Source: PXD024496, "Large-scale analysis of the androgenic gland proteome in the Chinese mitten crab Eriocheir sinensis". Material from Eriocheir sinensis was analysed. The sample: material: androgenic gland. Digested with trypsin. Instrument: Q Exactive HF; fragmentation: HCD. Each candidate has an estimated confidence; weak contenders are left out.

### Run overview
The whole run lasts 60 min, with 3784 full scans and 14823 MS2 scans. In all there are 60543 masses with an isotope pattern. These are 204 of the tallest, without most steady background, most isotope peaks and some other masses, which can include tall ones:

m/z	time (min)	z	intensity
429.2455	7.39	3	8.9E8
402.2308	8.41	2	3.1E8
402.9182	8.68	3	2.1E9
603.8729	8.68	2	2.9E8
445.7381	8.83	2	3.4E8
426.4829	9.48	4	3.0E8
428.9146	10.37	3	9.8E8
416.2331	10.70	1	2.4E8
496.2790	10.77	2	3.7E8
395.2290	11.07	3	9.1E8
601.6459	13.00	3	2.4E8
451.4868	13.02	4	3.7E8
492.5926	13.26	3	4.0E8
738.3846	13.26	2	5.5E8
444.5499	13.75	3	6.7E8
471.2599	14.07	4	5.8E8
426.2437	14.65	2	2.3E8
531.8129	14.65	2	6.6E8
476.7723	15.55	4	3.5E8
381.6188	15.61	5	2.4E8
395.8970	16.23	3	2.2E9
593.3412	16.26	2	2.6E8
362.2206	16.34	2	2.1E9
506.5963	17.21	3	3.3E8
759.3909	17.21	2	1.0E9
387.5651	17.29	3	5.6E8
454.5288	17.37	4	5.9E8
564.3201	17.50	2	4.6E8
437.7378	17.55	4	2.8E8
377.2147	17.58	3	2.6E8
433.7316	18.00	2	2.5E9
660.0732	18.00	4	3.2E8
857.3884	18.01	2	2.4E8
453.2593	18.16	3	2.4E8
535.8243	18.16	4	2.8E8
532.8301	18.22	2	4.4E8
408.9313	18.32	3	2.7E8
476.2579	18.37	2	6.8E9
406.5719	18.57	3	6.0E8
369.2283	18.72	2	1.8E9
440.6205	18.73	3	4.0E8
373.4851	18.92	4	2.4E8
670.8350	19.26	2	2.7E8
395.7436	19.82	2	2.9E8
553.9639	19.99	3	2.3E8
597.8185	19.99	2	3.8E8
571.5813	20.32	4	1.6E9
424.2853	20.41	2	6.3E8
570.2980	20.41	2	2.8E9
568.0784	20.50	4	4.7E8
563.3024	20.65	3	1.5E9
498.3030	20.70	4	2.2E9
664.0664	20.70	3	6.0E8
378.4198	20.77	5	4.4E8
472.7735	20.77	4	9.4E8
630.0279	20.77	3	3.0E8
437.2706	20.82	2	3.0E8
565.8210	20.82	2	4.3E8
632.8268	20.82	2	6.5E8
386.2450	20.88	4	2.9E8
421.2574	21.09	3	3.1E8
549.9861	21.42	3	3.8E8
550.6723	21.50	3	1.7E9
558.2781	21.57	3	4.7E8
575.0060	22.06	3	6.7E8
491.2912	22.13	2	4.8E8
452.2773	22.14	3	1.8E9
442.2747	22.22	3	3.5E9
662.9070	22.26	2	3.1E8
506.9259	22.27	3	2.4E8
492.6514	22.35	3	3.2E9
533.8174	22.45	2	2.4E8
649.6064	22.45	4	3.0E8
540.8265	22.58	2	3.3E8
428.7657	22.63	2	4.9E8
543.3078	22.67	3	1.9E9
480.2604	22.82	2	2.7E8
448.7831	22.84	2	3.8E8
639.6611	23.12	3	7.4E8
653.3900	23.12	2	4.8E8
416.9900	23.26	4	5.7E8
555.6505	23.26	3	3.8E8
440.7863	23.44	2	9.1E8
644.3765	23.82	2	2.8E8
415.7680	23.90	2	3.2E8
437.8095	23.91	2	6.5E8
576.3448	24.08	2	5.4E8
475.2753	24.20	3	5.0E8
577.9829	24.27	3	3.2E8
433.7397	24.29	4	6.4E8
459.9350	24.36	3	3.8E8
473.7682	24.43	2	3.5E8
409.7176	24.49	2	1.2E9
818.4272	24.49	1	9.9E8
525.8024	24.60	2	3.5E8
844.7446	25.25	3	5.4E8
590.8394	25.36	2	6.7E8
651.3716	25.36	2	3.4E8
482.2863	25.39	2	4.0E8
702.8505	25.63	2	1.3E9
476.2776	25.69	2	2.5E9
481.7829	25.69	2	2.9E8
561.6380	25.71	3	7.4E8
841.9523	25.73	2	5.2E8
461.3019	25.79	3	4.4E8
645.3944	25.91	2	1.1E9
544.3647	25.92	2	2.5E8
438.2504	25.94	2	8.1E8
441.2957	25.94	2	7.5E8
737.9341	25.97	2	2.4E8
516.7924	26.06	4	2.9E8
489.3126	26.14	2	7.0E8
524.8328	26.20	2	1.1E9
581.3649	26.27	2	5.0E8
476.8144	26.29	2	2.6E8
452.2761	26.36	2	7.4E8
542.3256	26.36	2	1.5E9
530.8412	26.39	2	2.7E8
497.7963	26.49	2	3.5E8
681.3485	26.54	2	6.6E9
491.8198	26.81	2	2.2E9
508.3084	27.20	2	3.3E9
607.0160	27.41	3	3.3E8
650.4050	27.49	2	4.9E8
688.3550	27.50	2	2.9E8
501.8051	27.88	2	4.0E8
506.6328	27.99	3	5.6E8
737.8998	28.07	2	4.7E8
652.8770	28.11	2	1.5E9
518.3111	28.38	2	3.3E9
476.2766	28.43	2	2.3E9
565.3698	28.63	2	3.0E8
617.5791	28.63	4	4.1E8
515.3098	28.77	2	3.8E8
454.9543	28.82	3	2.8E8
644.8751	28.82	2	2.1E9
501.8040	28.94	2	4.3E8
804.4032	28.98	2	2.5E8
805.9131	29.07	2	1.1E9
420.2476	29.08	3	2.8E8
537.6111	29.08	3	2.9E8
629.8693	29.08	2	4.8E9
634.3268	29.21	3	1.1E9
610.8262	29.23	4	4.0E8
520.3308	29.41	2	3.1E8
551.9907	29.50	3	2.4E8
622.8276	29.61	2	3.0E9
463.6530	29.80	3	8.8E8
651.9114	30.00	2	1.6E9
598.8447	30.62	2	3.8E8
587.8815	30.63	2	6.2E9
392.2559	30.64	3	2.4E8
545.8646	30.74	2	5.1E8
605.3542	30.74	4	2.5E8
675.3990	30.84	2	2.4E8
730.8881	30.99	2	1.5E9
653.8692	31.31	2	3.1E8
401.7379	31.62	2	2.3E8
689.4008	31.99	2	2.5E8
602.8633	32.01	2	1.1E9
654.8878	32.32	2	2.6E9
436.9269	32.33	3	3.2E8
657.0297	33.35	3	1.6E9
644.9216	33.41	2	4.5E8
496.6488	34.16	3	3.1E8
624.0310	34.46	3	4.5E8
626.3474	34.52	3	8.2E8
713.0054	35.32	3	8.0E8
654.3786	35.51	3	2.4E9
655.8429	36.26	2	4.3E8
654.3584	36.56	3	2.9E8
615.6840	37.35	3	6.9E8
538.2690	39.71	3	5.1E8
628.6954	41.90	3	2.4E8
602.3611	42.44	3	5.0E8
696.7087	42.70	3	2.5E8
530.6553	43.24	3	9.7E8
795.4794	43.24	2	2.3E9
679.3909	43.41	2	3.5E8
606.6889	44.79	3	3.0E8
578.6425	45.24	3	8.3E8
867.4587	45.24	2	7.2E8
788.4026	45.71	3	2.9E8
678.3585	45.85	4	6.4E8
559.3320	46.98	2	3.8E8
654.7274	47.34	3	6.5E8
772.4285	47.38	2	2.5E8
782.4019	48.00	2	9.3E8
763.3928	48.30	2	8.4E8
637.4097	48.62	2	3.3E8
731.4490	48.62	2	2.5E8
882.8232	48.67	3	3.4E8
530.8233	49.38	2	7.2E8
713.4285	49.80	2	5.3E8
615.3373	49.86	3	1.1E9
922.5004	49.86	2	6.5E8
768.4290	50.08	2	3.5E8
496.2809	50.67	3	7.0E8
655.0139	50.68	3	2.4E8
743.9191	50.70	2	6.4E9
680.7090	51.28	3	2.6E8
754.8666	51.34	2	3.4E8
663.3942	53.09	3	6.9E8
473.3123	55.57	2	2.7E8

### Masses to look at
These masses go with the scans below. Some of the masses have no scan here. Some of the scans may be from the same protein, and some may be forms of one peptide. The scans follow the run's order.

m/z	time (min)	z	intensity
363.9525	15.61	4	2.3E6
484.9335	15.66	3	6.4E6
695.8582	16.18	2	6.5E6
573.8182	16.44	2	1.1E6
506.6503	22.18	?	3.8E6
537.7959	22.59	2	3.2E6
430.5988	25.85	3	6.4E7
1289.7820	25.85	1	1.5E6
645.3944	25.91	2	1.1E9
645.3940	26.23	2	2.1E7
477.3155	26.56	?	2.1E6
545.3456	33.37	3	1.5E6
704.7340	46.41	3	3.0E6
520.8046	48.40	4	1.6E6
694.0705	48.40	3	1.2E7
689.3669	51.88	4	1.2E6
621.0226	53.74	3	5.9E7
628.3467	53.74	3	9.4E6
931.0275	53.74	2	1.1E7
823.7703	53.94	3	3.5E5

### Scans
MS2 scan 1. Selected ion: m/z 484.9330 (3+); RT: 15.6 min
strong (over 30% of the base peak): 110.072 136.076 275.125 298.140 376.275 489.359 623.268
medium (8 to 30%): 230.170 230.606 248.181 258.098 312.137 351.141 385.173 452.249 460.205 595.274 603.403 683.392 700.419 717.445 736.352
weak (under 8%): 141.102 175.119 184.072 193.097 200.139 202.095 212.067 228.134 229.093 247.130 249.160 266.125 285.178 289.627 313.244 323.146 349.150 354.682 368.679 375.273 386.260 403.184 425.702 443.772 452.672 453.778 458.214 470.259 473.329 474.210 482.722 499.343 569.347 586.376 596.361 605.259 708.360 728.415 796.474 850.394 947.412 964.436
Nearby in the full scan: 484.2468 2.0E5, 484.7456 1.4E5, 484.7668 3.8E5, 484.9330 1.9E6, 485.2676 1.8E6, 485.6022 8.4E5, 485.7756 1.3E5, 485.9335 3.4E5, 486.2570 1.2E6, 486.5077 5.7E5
Peptide candidates:
- HHQGYINNLK[TMT6plex], probability 99%
Source protein: superoxide dismutase (MnSOD, I6LKW8, Eriocheir sinensis)
Assigned peaks:
- 110.072: H immonium
- 136.076: Y immonium
- 200.139: internal-IN-CO
- 202.095: b(3)²⁺
- 228.134: internal-IN
- 229.093: internal-NN
- 230.170: whole tag
- 230.606: b(4)²⁺
- 247.130: a(2)
- 266.125: internal-HQ
- 275.125: b(2)
- 312.137: b(5)²⁺
- 323.146: internal-HQG
- 349.150: internal-QGY
- 368.679: b(6)²⁺
- 376.275: y(1)
- 385.173: b(3)-H2O
- 403.184: b(3)
- 425.702: b(7)²⁺
- 460.205: b(4)
- 474.210: b(8)-NH3²⁺
- 482.722: b(8)²⁺
- 489.359: y(2)
- 586.376: y(3)-NH3
- 595.274: a(5)
- 603.403: y(3)
- 605.259: b(5)-H2O
- 623.268: b(5)
- 700.419: y(4)-NH3
- 708.360: a(6)
- 717.445: y(4)
- 736.352: b(6)
- 850.394: b(7)
- 947.412: b(8)-NH3
- 964.436: b(8)

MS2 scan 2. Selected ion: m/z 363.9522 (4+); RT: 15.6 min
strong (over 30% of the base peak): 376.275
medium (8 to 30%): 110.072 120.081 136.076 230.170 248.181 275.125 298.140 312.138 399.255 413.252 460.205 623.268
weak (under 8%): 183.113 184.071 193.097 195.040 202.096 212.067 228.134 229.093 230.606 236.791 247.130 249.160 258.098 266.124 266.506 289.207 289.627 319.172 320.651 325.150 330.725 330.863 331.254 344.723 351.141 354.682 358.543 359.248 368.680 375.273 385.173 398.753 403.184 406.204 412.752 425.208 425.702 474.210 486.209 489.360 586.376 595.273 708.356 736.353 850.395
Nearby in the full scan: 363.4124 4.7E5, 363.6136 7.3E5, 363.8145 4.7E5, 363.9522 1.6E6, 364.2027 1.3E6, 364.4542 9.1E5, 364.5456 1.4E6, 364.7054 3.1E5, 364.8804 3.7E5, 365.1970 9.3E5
Same neutral mass as scan 1, in a different charge state and at about the same time. Shared peaks include scan 1's b(5), b(5)²⁺, b(6), b(6)²⁺, b(7), b(7)²⁺, y(1) and y(2).
Peptide candidates:
- HHQGYINNLK[TMT6plex], probability 99%
Source protein: superoxide dismutase (MnSOD, I6LKW8, Eriocheir sinensis)
Assigned peaks:
- 110.072: H immonium
- 136.076: Y immonium
- 202.096: b(3)²⁺
- 228.134: internal-IN
- 229.093: internal-NN
- 230.170: whole tag
- 230.606: b(4)²⁺
- 247.130: a(2)
- 266.124: internal-HQ
- 275.125: b(2)
- 312.138: b(5)²⁺
- 359.248: y(1)-NH3
- 368.680: b(6)²⁺
- 376.275: y(1)
- 385.173: b(3)-H2O
- 403.184: b(3)
- 425.702: b(7)²⁺
- 460.205: b(4)
- 474.210: b(8)-NH3²⁺
- 486.209: internal-HQGY
- 489.360: y(2)
- 586.376: y(3)-NH3
- 595.273: a(5)
- 623.268: b(5)
- 708.356: a(6)
- 736.353: b(6)
- 850.395: b(7)

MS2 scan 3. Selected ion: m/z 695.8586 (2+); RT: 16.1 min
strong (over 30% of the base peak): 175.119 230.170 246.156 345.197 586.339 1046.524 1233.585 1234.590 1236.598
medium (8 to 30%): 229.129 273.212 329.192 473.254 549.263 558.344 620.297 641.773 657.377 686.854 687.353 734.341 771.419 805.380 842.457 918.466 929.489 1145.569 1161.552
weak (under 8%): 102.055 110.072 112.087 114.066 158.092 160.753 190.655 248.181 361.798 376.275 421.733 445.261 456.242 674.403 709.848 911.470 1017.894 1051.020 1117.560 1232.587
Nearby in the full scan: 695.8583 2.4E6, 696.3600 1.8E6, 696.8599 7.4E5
Peptide candidates:
- [TMT6plex]-N[Deamidated]QLANASSEAR, probability 99%
Source protein: superoxide dismutase (MnSOD, I6LKW8, Eriocheir sinensis)
Assigned peaks:
- 102.055: E immonium
- 112.087: R-NH3 immonium
- 158.092: y(1)-NH3
- 175.119: y(1)
- 229.129: y(2)-NH3
- 230.170: whole tag
- 246.156: y(2)
- 345.197: b(1)
- 445.261: a(2)
- 473.254: b(2)
- 549.263: y(5)
- 558.344: a(3)
- 586.339: b(3)
- 620.297: y(6)
- 657.377: b(4)
- 686.854: precursor-H2O²⁺
- 687.353: precursor-NH3²⁺
- 734.341: y(7)
- 771.419: b(5)
- 805.380: y(8)
- 842.457: b(6)
- 911.470: b(7)-H2O
- 918.466: y(9)
- 929.489: b(7)
- 1046.524: y(10)
- 1145.569: b(9)

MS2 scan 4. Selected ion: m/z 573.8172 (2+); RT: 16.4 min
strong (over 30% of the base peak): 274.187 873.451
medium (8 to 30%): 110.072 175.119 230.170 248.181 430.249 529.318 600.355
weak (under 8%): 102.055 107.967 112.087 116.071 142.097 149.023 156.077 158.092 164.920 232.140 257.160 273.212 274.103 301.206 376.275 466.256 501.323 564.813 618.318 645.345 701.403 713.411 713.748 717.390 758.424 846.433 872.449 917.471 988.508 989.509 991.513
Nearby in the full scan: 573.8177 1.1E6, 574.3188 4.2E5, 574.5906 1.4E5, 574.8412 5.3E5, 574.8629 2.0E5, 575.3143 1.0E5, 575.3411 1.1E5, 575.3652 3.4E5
Peptide candidates:
- [TMT6plex]-AEVATGDVR, probability 99%
Source protein: 14-3-3 protein zeta (K7P5U0, Eriocheir sinensis)
Assigned peaks:
- 102.055: E immonium
- 112.087: R-NH3 immonium
- 158.092: y(1)-NH3
- 175.119: y(1)
- 230.170: whole tag
- 257.160: y(2)-NH3
- 273.212: a(1)
- 274.103: internal-TGD
- 274.187: y(2)
- 301.206: b(1)
- 430.249: b(2)
- 501.323: a(3)
- 529.318: b(3)
- 564.813: precursor-H2O²⁺
- 600.355: b(4)
- 618.318: y(6)
- 701.403: b(5)
- 717.390: y(7)
- 758.424: b(6)
- 846.433: y(8)
- 873.451: b(7)

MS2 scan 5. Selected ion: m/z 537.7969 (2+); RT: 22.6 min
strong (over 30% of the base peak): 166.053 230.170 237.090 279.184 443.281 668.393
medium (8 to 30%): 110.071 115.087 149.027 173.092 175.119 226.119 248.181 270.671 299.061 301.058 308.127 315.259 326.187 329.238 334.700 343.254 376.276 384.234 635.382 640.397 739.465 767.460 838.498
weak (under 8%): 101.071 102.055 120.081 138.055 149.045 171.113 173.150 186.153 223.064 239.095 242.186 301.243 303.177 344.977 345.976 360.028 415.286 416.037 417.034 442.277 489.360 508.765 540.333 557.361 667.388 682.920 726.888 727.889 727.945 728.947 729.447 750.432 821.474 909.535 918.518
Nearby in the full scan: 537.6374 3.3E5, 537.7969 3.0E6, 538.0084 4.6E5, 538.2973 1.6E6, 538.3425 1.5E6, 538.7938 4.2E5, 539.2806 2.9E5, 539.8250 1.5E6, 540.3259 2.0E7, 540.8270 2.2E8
Peptide candidates:
- [TMT6plex]-VNPQVAAM[Oxidation], probability 90%
Source protein: superoxide dismutase (MnSOD, I6LKW8, Eriocheir sinensis)
Assigned peaks:
- 101.071: Q immonium
- 102.055: y(1)-CH4SO
- 166.053: y(1)
- 171.113: internal-VA
- 173.092: y(2)-CH4SO
- 226.119: internal-PQ
- 230.170: whole tag
- 237.090: y(2)
- 301.243: a(1)
- 308.127: y(3)
- 329.238: b(1)
- 415.286: a(2)
- 443.281: b(2)
- 540.333: b(3)
- 640.397: a(4)
- 668.393: b(4)
- 739.465: a(5)
- 750.432: b(5)-NH3
- 767.460: b(5)
- 821.474: b(6)-NH3
- 838.498: b(6)
- 909.535: b(7)

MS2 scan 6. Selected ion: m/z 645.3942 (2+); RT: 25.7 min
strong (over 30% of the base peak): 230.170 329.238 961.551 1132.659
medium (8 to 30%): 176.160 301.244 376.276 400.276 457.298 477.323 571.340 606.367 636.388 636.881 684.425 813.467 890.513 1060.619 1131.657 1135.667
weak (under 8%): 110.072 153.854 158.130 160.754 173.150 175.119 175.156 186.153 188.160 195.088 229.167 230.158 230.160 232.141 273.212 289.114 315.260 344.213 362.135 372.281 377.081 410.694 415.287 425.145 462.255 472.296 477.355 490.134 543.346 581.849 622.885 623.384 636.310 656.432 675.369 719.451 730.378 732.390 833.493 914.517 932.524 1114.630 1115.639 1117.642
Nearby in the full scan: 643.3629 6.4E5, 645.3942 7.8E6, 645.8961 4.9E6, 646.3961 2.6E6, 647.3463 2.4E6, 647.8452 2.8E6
Peptide candidates:
- [TMT6plex]-VAGNLETK[TMT6plex], probability 99%
Source protein: Voltage-dependent anion-selective channel (D9IG67, Eriocheir sinensis)
Assigned peaks:
- 230.170: whole tag
- 301.244: a(1)
- 329.238: b(1)
- 372.281: a(2)
- 376.276: y(1)
- 400.276: b(2)
- 457.298: b(3)
- 477.323: y(2)
- 543.346: a(4)
- 571.340: b(4)
- 606.367: y(3)
- 636.388: precursor-H2O²⁺
- 636.881: precursor-NH3²⁺
- 656.432: a(5)
- 684.425: b(5)
- 719.451: y(4)
- 813.467: b(6)
- 833.493: y(5)
- 890.513: y(6)
- 914.517: b(7)
- 961.551: y(7)

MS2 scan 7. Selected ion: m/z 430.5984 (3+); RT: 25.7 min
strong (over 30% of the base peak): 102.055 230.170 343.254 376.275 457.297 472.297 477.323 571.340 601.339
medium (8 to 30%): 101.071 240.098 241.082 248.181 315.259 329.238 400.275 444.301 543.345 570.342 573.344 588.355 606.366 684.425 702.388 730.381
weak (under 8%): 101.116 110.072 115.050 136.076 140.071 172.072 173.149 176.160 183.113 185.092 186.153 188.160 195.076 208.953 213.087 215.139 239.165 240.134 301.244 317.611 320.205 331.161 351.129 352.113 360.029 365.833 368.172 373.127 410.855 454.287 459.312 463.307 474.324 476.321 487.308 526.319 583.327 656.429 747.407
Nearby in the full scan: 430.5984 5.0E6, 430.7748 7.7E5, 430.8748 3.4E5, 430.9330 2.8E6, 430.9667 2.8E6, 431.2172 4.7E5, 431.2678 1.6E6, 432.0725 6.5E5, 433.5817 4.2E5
The same neutral mass as scan 6, at another charge and at about the same time. Recurring here: scan 6's b(1), b(2), b(3), b(4), b(5), y(1), y(2) and y(3).
Peptide candidates:
- [TMT6plex]-VAGNLETK[TMT6plex], probability 99%
Source protein: Voltage-dependent anion-selective channel (D9IG67, Eriocheir sinensis)
Assigned peaks:
- 102.055: E immonium
- 230.170: whole tag
- 239.165: y(2)²⁺
- 301.244: a(1)
- 329.238: b(1)
- 376.275: y(1)
- 400.275: b(2)
- 457.297: b(3)
- 459.312: y(2)-H2O
- 477.323: y(2)
- 543.345: a(4)
- 571.340: b(4)
- 588.355: y(3)-H2O
- 606.366: y(3)
- 656.429: a(5)
- 684.425: b(5)

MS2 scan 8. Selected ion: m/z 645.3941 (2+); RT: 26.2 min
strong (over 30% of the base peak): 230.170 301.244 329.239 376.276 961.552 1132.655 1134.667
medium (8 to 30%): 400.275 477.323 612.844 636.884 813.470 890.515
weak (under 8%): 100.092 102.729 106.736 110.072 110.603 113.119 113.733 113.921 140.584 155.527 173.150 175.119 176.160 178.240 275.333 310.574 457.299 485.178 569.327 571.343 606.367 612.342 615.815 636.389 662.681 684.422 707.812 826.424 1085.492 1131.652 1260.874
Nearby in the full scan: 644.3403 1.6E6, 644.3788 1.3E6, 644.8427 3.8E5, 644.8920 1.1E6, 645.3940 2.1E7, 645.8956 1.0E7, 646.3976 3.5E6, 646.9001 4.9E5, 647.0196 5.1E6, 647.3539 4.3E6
The same precursor as scan 6. The peaks in common include that scan's b(4), b(5), b(6), y(1), y(2), y(3), y(6) and y(7).
Peptide candidates:
- [TMT6plex]-VAGNLETK[TMT6plex], probability 99%
Source protein: Voltage-dependent anion-selective channel (D9IG67, Eriocheir sinensis)
Assigned peaks:
- 230.170: whole tag
- 301.244: a(1)
- 329.239: b(1)
- 376.276: y(1)
- 400.275: b(2)
- 457.299: b(3)
- 477.323: y(2)
- 571.343: b(4)
- 606.367: y(3)
- 636.389: precursor-H2O²⁺
- 636.884: precursor-NH3²⁺
- 684.422: b(5)
- 813.470: b(6)
- 890.515: y(6)
- 961.552: y(7)

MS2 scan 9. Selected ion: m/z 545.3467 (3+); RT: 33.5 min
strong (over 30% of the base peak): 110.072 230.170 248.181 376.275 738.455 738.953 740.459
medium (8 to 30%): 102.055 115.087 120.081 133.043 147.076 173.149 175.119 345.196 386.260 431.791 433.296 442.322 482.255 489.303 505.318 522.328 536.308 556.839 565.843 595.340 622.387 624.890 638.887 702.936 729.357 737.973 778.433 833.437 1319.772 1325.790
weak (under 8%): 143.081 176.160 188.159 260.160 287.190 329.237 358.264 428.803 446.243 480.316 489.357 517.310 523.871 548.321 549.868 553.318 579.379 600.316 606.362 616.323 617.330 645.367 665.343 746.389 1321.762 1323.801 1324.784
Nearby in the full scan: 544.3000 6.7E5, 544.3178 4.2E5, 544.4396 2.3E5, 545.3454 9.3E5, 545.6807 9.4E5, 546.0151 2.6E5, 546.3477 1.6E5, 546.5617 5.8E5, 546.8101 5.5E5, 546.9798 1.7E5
Peptide candidates:
- [TMT6plex]-GVLK[TMT6plex]LEC[Carbamidomethyl]K[TMT6plex], probability 85%
- other, probability 15%
Source protein: Voltage-dependent anion-selective channel (D9IG67, Eriocheir sinensis)
Assigned peaks:
- 102.055: E immonium
- 133.043: C(cam) immonium
- 230.170: whole tag
- 287.190: b(1)
- 358.264: a(2)
- 376.275: y(1)
- 386.260: b(2)
- 428.803: b(4)²⁺
- 536.308: y(2)
- 549.868: b(6)²⁺
- 624.890: y(6)²⁺
- 665.343: y(3)
- 778.433: y(4)

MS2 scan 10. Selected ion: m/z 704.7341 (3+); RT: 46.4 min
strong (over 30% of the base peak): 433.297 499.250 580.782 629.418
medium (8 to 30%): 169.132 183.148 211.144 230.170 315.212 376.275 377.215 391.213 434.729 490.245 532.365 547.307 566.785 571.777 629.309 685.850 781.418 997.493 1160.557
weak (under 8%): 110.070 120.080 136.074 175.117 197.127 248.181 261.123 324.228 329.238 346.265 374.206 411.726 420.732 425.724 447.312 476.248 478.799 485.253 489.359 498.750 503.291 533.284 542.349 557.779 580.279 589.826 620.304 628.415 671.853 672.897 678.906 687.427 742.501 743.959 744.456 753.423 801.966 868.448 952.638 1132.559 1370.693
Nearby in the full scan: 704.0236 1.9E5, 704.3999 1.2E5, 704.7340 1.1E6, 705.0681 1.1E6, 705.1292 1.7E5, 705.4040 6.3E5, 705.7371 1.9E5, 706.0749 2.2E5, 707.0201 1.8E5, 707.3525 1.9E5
Peptide candidates:
- [TMT6plex]-VW[Dioxidation]PHSEYPLIPVGK[TMT6plex], probability 90%
Source protein: Catalase (I6LKQ4, Eriocheir sinensis)
Assigned peaks:
- 110.070: H immonium
- 136.074: Y immonium
- 169.132: internal-PV-CO
- 183.148: internal-PL-CO
- 197.127: internal-PV
- 211.144: internal-PL
- 230.170: whole tag
- 261.123: internal-YP
- 315.212: y(4)²⁺
- 324.228: internal-PLI
- 329.238: b(1)
- 374.206: internal-YPL
- 376.275: y(1)
- 391.213: b(4)²⁺
- 425.724: b(5)-H2O²⁺
- 433.297: y(2)
- 434.729: b(5)²⁺
- 490.245: b(6)-H2O²⁺
- 499.250: b(6)²⁺
- 532.365: y(3)
- 547.307: b(2)
- 571.777: b(7)-H2O²⁺
- 580.782: b(7)²⁺
- 620.304: b(8)-H2O²⁺
- 629.309: b(8)²⁺
- 629.418: y(4)
- 685.850: b(9)²⁺
- 742.501: y(5)
- 753.423: a(4)
- 781.418: b(4)
- 868.448: b(5)
- 952.638: y(7)
- 997.493: b(6)
- 1132.559: a(7)
- 1160.557: b(7)
- 1370.693: b(9)

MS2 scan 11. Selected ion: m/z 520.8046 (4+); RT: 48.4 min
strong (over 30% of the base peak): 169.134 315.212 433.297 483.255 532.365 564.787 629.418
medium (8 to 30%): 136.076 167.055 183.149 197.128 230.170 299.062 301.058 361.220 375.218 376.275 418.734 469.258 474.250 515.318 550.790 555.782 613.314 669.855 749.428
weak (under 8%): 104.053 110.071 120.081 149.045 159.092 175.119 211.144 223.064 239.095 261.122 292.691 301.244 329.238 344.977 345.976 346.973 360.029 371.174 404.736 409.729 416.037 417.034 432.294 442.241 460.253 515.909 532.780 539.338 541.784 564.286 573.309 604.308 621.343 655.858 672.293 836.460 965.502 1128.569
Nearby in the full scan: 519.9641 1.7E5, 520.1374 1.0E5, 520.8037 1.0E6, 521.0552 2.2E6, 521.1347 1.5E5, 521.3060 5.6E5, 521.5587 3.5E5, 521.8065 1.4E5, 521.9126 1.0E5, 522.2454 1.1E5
Against scan 10, this peptide measures about 31.99 Da lighter. The peaks in common include scan 10's b(1), y(1), y(2), y(3), y(4) and y(4)²⁺. Moved by the same mass, divided by the ion's charge: scan 10's b(2) to 515.318, b(4) to 749.428, b(4)²⁺ to 375.218, b(5) to 836.460, b(5)²⁺ to 418.734.
Peptide candidates:
- [TMT6plex]-VWPHSEYPLIPVGK[TMT6plex], probability 99%
Source protein: Catalase (I6LKQ4, Eriocheir sinensis)
Assigned peaks:
- 110.071: H immonium
- 136.076: Y immonium
- 159.092: W immonium
- 169.134: internal-PV-CO
- 183.149: internal-PL-CO
- 197.128: internal-PV
- 211.144: internal-PL
- 230.170: whole tag
- 261.122: internal-YP
- 301.244: a(1)
- 315.212: y(4)²⁺
- 329.238: b(1)
- 375.218: b(4)²⁺
- 376.275: y(1)
- 409.729: b(5)-H2O²⁺
- 418.734: b(5)²⁺
- 433.297: y(2)
- 474.250: b(6)-H2O²⁺
- 483.255: b(6)²⁺
- 515.318: b(2)
- 532.365: y(3)
- 555.782: b(7)-H2O²⁺
- 564.787: b(7)²⁺
- 604.308: b(8)-H2O²⁺
- 613.314: b(8)²⁺
- 629.418: y(4)
- 669.855: b(9)²⁺
- 749.428: b(4)
- 836.460: b(5)
- 965.502: b(6)
- 1128.569: b(7)

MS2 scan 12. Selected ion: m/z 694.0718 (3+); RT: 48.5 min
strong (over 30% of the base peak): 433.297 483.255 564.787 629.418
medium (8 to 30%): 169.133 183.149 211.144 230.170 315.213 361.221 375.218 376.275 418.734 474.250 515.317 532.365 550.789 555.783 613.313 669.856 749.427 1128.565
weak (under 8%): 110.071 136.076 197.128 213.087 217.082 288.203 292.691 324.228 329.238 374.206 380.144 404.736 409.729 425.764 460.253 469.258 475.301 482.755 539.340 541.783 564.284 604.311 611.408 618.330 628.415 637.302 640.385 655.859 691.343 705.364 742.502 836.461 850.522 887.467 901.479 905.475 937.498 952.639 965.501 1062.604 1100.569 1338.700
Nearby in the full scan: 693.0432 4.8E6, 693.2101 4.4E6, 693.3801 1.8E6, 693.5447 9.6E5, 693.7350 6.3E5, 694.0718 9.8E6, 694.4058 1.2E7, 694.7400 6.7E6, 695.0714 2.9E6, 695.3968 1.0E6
The same neutral mass as scan 11, at another charge and at about the same time. Shared peaks include that scan's b(7)²⁺, b(8)²⁺, b(9)²⁺, y(1), y(2), y(3), y(4) and y(4)²⁺.
Peptide candidates:
- [TMT6plex]-VWPHSEYPLIPVGK[TMT6plex], probability 99%
Source protein: Catalase (I6LKQ4, Eriocheir sinensis)
Assigned peaks:
- 110.071: H immonium
- 136.076: Y immonium
- 169.133: internal-PV-CO
- 183.149: internal-PL-CO
- 197.128: internal-PV
- 211.144: internal-PL
- 217.082: internal-SE
- 230.170: whole tag
- 315.213: y(4)²⁺
- 324.228: internal-PLI
- 329.238: b(1)
- 374.206: internal-YPL
- 375.218: b(4)²⁺
- 376.275: y(1)
- 380.144: internal-SEY
- 409.729: b(5)-H2O²⁺
- 418.734: b(5)²⁺
- 433.297: y(2)
- 474.250: b(6)-H2O²⁺
- 483.255: b(6)²⁺
- 515.317: b(2)
- 532.365: y(3)
- 555.783: b(7)-H2O²⁺
- 564.787: b(7)²⁺
- 604.311: b(8)-H2O²⁺
- 611.408: y(4)-H2O
- 613.313: b(8)²⁺
- 629.418: y(4)
- 669.856: b(9)²⁺
- 742.502: y(5)
- 749.427: b(4)
- 836.461: b(5)
- 952.639: y(7)
- 965.501: b(6)
- 1100.569: a(7)
- 1128.565: b(7)
- 1338.700: b(9)

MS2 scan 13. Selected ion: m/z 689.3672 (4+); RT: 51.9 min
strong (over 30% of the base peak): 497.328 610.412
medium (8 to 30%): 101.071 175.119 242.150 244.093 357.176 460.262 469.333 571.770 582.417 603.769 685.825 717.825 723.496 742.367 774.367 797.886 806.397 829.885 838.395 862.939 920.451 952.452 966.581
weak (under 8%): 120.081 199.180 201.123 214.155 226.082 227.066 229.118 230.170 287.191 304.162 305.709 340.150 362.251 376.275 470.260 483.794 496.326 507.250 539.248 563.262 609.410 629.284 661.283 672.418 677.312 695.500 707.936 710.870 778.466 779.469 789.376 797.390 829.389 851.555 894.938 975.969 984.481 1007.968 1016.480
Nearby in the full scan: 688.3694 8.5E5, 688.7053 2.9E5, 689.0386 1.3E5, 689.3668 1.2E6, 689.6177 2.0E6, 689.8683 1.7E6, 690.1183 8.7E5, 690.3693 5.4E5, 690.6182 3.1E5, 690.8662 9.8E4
Peptide candidates:
- [TMT6plex]-GPILLQDIQLLDEM[Oxidation]AHFDRER, probability 98%
Source protein: Catalase (I6LKQ4, Eriocheir sinensis)
Assigned peaks:
- 101.071: Q immonium
- 120.081: F immonium
- 175.119: y(1)
- 201.123: internal-DI-CO
- 214.155: internal-LQ-CO
- 229.118: internal-DI
- 230.170: whole tag
- 242.150: internal-LQ
- 244.093: internal-QD
- 287.191: b(1)
- 304.162: y(2)
- 357.176: internal-LQD
- 460.262: y(3)
- 469.333: a(3)
- 470.260: internal-LLQD
- 497.328: b(3)
- 507.250: y(8)-CH4SO²⁺
- 539.248: y(8)²⁺
- 571.770: y(9)-CH4SO²⁺
- 582.417: a(4)
- 603.769: y(9)²⁺
- 610.412: b(4)
- 629.284: y(10)-CH4SO²⁺
- 661.283: y(10)²⁺
- 685.825: y(11)-CH4SO²⁺
- 695.500: a(5)
- 717.825: y(11)²⁺
- 723.496: b(5)
- 742.367: y(12)-CH4SO²⁺
- 774.367: y(12)²⁺
- 806.397: y(13)-CH4SO²⁺
- 829.389: y(13)-H2O²⁺
- 829.885: y(13)-NH3²⁺
- 838.395: y(13)²⁺
- 851.555: b(6)
- 862.939: y(14)-CH4SO²⁺
- 894.938: y(14)²⁺
- 920.451: y(15)-CH4SO²⁺
- 952.452: y(15)²⁺
- 966.581: b(7)
- 984.481: y(16)-CH4SO²⁺
- 1007.968: y(16)-NH3²⁺
- 1016.480: y(16)²⁺

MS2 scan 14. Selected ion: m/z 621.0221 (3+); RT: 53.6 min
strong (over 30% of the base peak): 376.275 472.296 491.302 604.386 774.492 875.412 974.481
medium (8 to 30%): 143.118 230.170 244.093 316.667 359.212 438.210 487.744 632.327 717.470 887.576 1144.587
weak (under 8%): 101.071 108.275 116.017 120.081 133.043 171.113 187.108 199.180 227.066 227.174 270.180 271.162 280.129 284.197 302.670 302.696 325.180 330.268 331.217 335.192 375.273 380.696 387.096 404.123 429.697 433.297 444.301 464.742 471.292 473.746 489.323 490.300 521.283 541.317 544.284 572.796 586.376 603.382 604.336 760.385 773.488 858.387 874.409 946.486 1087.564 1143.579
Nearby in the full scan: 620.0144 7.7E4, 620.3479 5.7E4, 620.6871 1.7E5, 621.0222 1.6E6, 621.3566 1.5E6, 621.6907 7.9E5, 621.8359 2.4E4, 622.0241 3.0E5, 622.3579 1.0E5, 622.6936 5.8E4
Peptide candidates:
- [TMT6plex]-EIC[Carbamidomethyl]QDVLGLLDK[TMT6plex], probability 99%
Source protein: 14-3-3 protein zeta (K7P5U0, Eriocheir sinensis)
Assigned peaks:
- 101.071: Q immonium
- 133.043: C(cam) immonium
- 143.118: internal-LG-CO
- 171.113: internal-LG
- 199.180: internal-LL-CO
- 227.174: internal-LL
- 230.170: whole tag
- 244.093: internal-QD
- 270.180: internal-VLG
- 284.197: internal-LGL
- 302.696: y(3)²⁺
- 331.217: a(1)
- 359.212: b(1)
- 376.275: y(1)
- 404.123: internal-C[Carbamidomethyl]QD
- 444.301: a(2)
- 472.296: b(2)
- 491.302: y(2)
- 586.376: y(3)-H2O
- 604.336: a(3)
- 604.386: y(3)
- 632.327: b(3)
- 717.470: y(4)
- 760.385: b(4)
- 774.492: y(5)
- 858.387: b(5)-NH3
- 875.412: b(5)
- 887.576: y(6)
- 946.486: a(6)
- 974.481: b(6)
- 1087.564: b(7)
- 1144.587: b(8)

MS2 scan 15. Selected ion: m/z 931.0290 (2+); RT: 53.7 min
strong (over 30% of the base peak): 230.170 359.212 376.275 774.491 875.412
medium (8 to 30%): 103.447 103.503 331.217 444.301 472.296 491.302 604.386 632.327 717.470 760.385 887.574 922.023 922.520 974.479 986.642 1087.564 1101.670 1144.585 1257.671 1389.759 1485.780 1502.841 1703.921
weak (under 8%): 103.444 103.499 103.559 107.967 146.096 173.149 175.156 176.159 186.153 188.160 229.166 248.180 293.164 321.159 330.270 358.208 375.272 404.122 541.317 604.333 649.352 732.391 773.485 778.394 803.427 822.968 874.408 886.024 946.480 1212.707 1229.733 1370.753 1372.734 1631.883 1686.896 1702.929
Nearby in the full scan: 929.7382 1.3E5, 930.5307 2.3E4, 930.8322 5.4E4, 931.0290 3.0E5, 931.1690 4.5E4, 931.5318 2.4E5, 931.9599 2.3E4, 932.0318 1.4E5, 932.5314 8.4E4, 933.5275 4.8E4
Same neutral mass as scan 14, in a different charge state and at about the same time. Shared peaks include that scan's b(7), b(8), y(1), y(2), y(3), y(4), y(5) and y(6).
Peptide candidates:
- [TMT6plex]-EIC[Carbamidomethyl]QDVLGLLDK[TMT6plex], probability 99%
Source protein: 14-3-3 protein zeta (K7P5U0, Eriocheir sinensis)
Assigned peaks:
- 230.170: whole tag
- 331.217: a(1)
- 359.212: b(1)
- 376.275: y(1)
- 404.122: internal-C[Carbamidomethyl]QD
- 444.301: a(2)
- 472.296: b(2)
- 491.302: y(2)
- 604.333: a(3)
- 604.386: y(3)
- 632.327: b(3)
- 717.470: y(4)
- 732.391: a(4)
- 760.385: b(4)
- 774.491: y(5)
- 875.412: b(5)
- 887.574: y(6)
- 922.023: precursor-H2O²⁺
- 922.520: precursor-NH3²⁺
- 946.480: a(6)
- 974.479: b(6)
- 986.642: y(7)
- 1087.564: b(7)
- 1101.670: y(8)
- 1144.585: b(8)
- 1212.707: y(9)-NH3
- 1229.733: y(9)
- 1257.671: b(9)
- 1370.753: b(10)
- 1372.734: y(10)-NH3
- 1389.759: y(10)
- 1485.780: b(11)
- 1502.841: y(11)

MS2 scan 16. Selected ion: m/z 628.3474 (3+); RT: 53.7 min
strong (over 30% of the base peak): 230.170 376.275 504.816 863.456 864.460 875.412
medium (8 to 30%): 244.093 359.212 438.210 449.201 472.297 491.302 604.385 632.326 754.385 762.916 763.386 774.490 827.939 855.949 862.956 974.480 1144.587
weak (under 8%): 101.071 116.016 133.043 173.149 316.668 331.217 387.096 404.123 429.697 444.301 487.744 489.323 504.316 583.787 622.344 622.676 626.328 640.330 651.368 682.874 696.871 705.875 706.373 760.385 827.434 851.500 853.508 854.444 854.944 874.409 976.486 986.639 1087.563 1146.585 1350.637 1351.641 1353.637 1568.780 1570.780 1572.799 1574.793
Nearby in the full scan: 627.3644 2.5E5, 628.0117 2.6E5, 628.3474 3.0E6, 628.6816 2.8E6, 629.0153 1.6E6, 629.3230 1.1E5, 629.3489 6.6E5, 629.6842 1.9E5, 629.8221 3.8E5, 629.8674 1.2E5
Peptide candidates: unknown

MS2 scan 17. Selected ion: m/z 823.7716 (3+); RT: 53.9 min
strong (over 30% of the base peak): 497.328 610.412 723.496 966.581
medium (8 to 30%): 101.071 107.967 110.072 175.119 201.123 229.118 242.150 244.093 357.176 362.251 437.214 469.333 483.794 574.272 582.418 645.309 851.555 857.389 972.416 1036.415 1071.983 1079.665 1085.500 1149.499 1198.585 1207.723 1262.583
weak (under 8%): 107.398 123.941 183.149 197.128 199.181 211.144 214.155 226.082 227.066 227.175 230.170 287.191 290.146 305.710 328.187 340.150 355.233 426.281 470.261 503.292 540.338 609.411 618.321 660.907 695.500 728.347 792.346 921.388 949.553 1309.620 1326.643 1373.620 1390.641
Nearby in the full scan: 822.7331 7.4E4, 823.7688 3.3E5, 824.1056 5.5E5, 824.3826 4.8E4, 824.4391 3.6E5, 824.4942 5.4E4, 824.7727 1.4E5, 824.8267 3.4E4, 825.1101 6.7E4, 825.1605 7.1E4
Compared with scan 13, the neutral mass is about 285.15 Da lighter. Recurring here: scan 13's b(1), b(3), b(4), b(5), b(6), b(7) and y(1).
Peptide candidates:
- [TMT6plex]-GPILLQDIQLLDEM[Oxidation]AHFDR, probability 99%
Source protein: Catalase (I6LKQ4, Eriocheir sinensis)
Assigned peaks:
- 101.071: Q immonium
- 110.072: H immonium
- 175.119: y(1)
- 183.149: internal-PI-CO
- 199.181: internal-IL-CO
- 201.123: internal-DI-CO
- 211.144: internal-PI
- 214.155: internal-LQ-CO
- 227.175: internal-IL
- 229.118: internal-DI
- 230.170: whole tag
- 242.150: internal-LQ
- 244.093: internal-QD
- 287.191: b(1)
- 290.146: y(2)
- 355.233: internal-LLQ
- 357.176: internal-LQD
- 437.214: y(3)
- 469.333: a(3)
- 470.261: internal-LLQD
- 497.328: b(3)
- 574.272: y(4)
- 582.418: a(4)
- 610.412: b(4)
- 645.309: y(5)
- 695.500: a(5)
- 723.496: b(5)
- 728.347: y(6)-CH4SO
- 792.346: y(6)
- 851.555: b(6)
- 857.389: y(7)-CH4SO
- 921.388: y(7)
- 949.553: b(7)-NH3
- 966.581: b(7)
- 972.416: y(8)-CH4SO
- 1036.415: y(8)
- 1079.665: b(8)
- 1085.500: y(9)-CH4SO
- 1149.499: y(9)
- 1198.585: y(10)-CH4SO
- 1207.723: b(9)
- 1262.583: y(10)
- 1326.643: y(11)-CH4SO
- 1373.620: y(11)-NH3
- 1390.641: y(11)

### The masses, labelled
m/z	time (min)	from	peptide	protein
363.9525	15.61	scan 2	HHQGYINNLK[TMT6plex]	MnSOD
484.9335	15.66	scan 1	HHQGYINNLK[TMT6plex]	MnSOD
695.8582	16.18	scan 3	[TMT6plex]-N[Deamidated]QLANASSEAR	MnSOD
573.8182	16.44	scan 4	[TMT6plex]-AEVATGDVR	14-3-3 protein zeta (K7P5U0)
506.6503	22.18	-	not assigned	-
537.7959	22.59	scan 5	[TMT6plex]-VNPQVAAM[Oxidation]	MnSOD
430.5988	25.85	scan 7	[TMT6plex]-VAGNLETK[TMT6plex]	Voltage-dependent anion-selective channel (D9IG67)
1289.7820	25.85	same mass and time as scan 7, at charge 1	[TMT6plex]-VAGNLETK[TMT6plex]	Voltage-dependent anion-selective channel (D9IG67)
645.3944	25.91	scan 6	[TMT6plex]-VAGNLETK[TMT6plex]	Voltage-dependent anion-selective channel (D9IG67)
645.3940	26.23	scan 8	[TMT6plex]-VAGNLETK[TMT6plex]	Voltage-dependent anion-selective channel (D9IG67)
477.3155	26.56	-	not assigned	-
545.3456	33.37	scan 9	[TMT6plex]-GVLK[TMT6plex]LEC[Carbamidomethyl]K[TMT6plex]	Voltage-dependent anion-selective channel (D9IG67)
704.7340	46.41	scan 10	[TMT6plex]-VW[Dioxidation]PHSEYPLIPVGK[TMT6plex]	Catalase (I6LKQ4)
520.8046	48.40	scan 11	[TMT6plex]-VWPHSEYPLIPVGK[TMT6plex]	Catalase (I6LKQ4)
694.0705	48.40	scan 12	[TMT6plex]-VWPHSEYPLIPVGK[TMT6plex]	Catalase (I6LKQ4)
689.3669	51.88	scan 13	[TMT6plex]-GPILLQDIQLLDEM[Oxidation]AHFDRER	Catalase (I6LKQ4)
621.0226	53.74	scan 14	[TMT6plex]-EIC[Carbamidomethyl]QDVLGLLDK[TMT6plex]	14-3-3 protein zeta (K7P5U0)
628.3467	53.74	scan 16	not assigned	-
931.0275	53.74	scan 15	[TMT6plex]-EIC[Carbamidomethyl]QDVLGLLDK[TMT6plex]	14-3-3 protein zeta (K7P5U0)
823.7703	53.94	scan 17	[TMT6plex]-GPILLQDIQLLDEM[Oxidation]AHFDR	Catalase (I6LKQ4)

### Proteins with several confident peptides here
- Scans 1, 2, 3 and 5: 3 peptides of superoxide dismutase (MnSOD, I6LKW8, Eriocheir sinensis). These scans cover residues 29-39, 64-71 and 114-123 of its 286 residues.
- Scans 4, 14 and 15: 2 peptides of 14-3-3 protein zeta (K7P5U0, Eriocheir sinensis). These scans cover residues 93-104 and 131-139 of its 247 residues.
- Scans 6, 7, 8 and 9: 2 peptides of Voltage-dependent anion-selective channel (D9IG67, Eriocheir sinensis). These scans cover residues 24-31 and 53-60 of its 282 residues.
- Scans 10, 11, 12, 13 and 17: 3 peptides of Catalase (I6LKQ4, Eriocheir sinensis). These scans cover residues 44-64 and 298-311 of its 513 residues.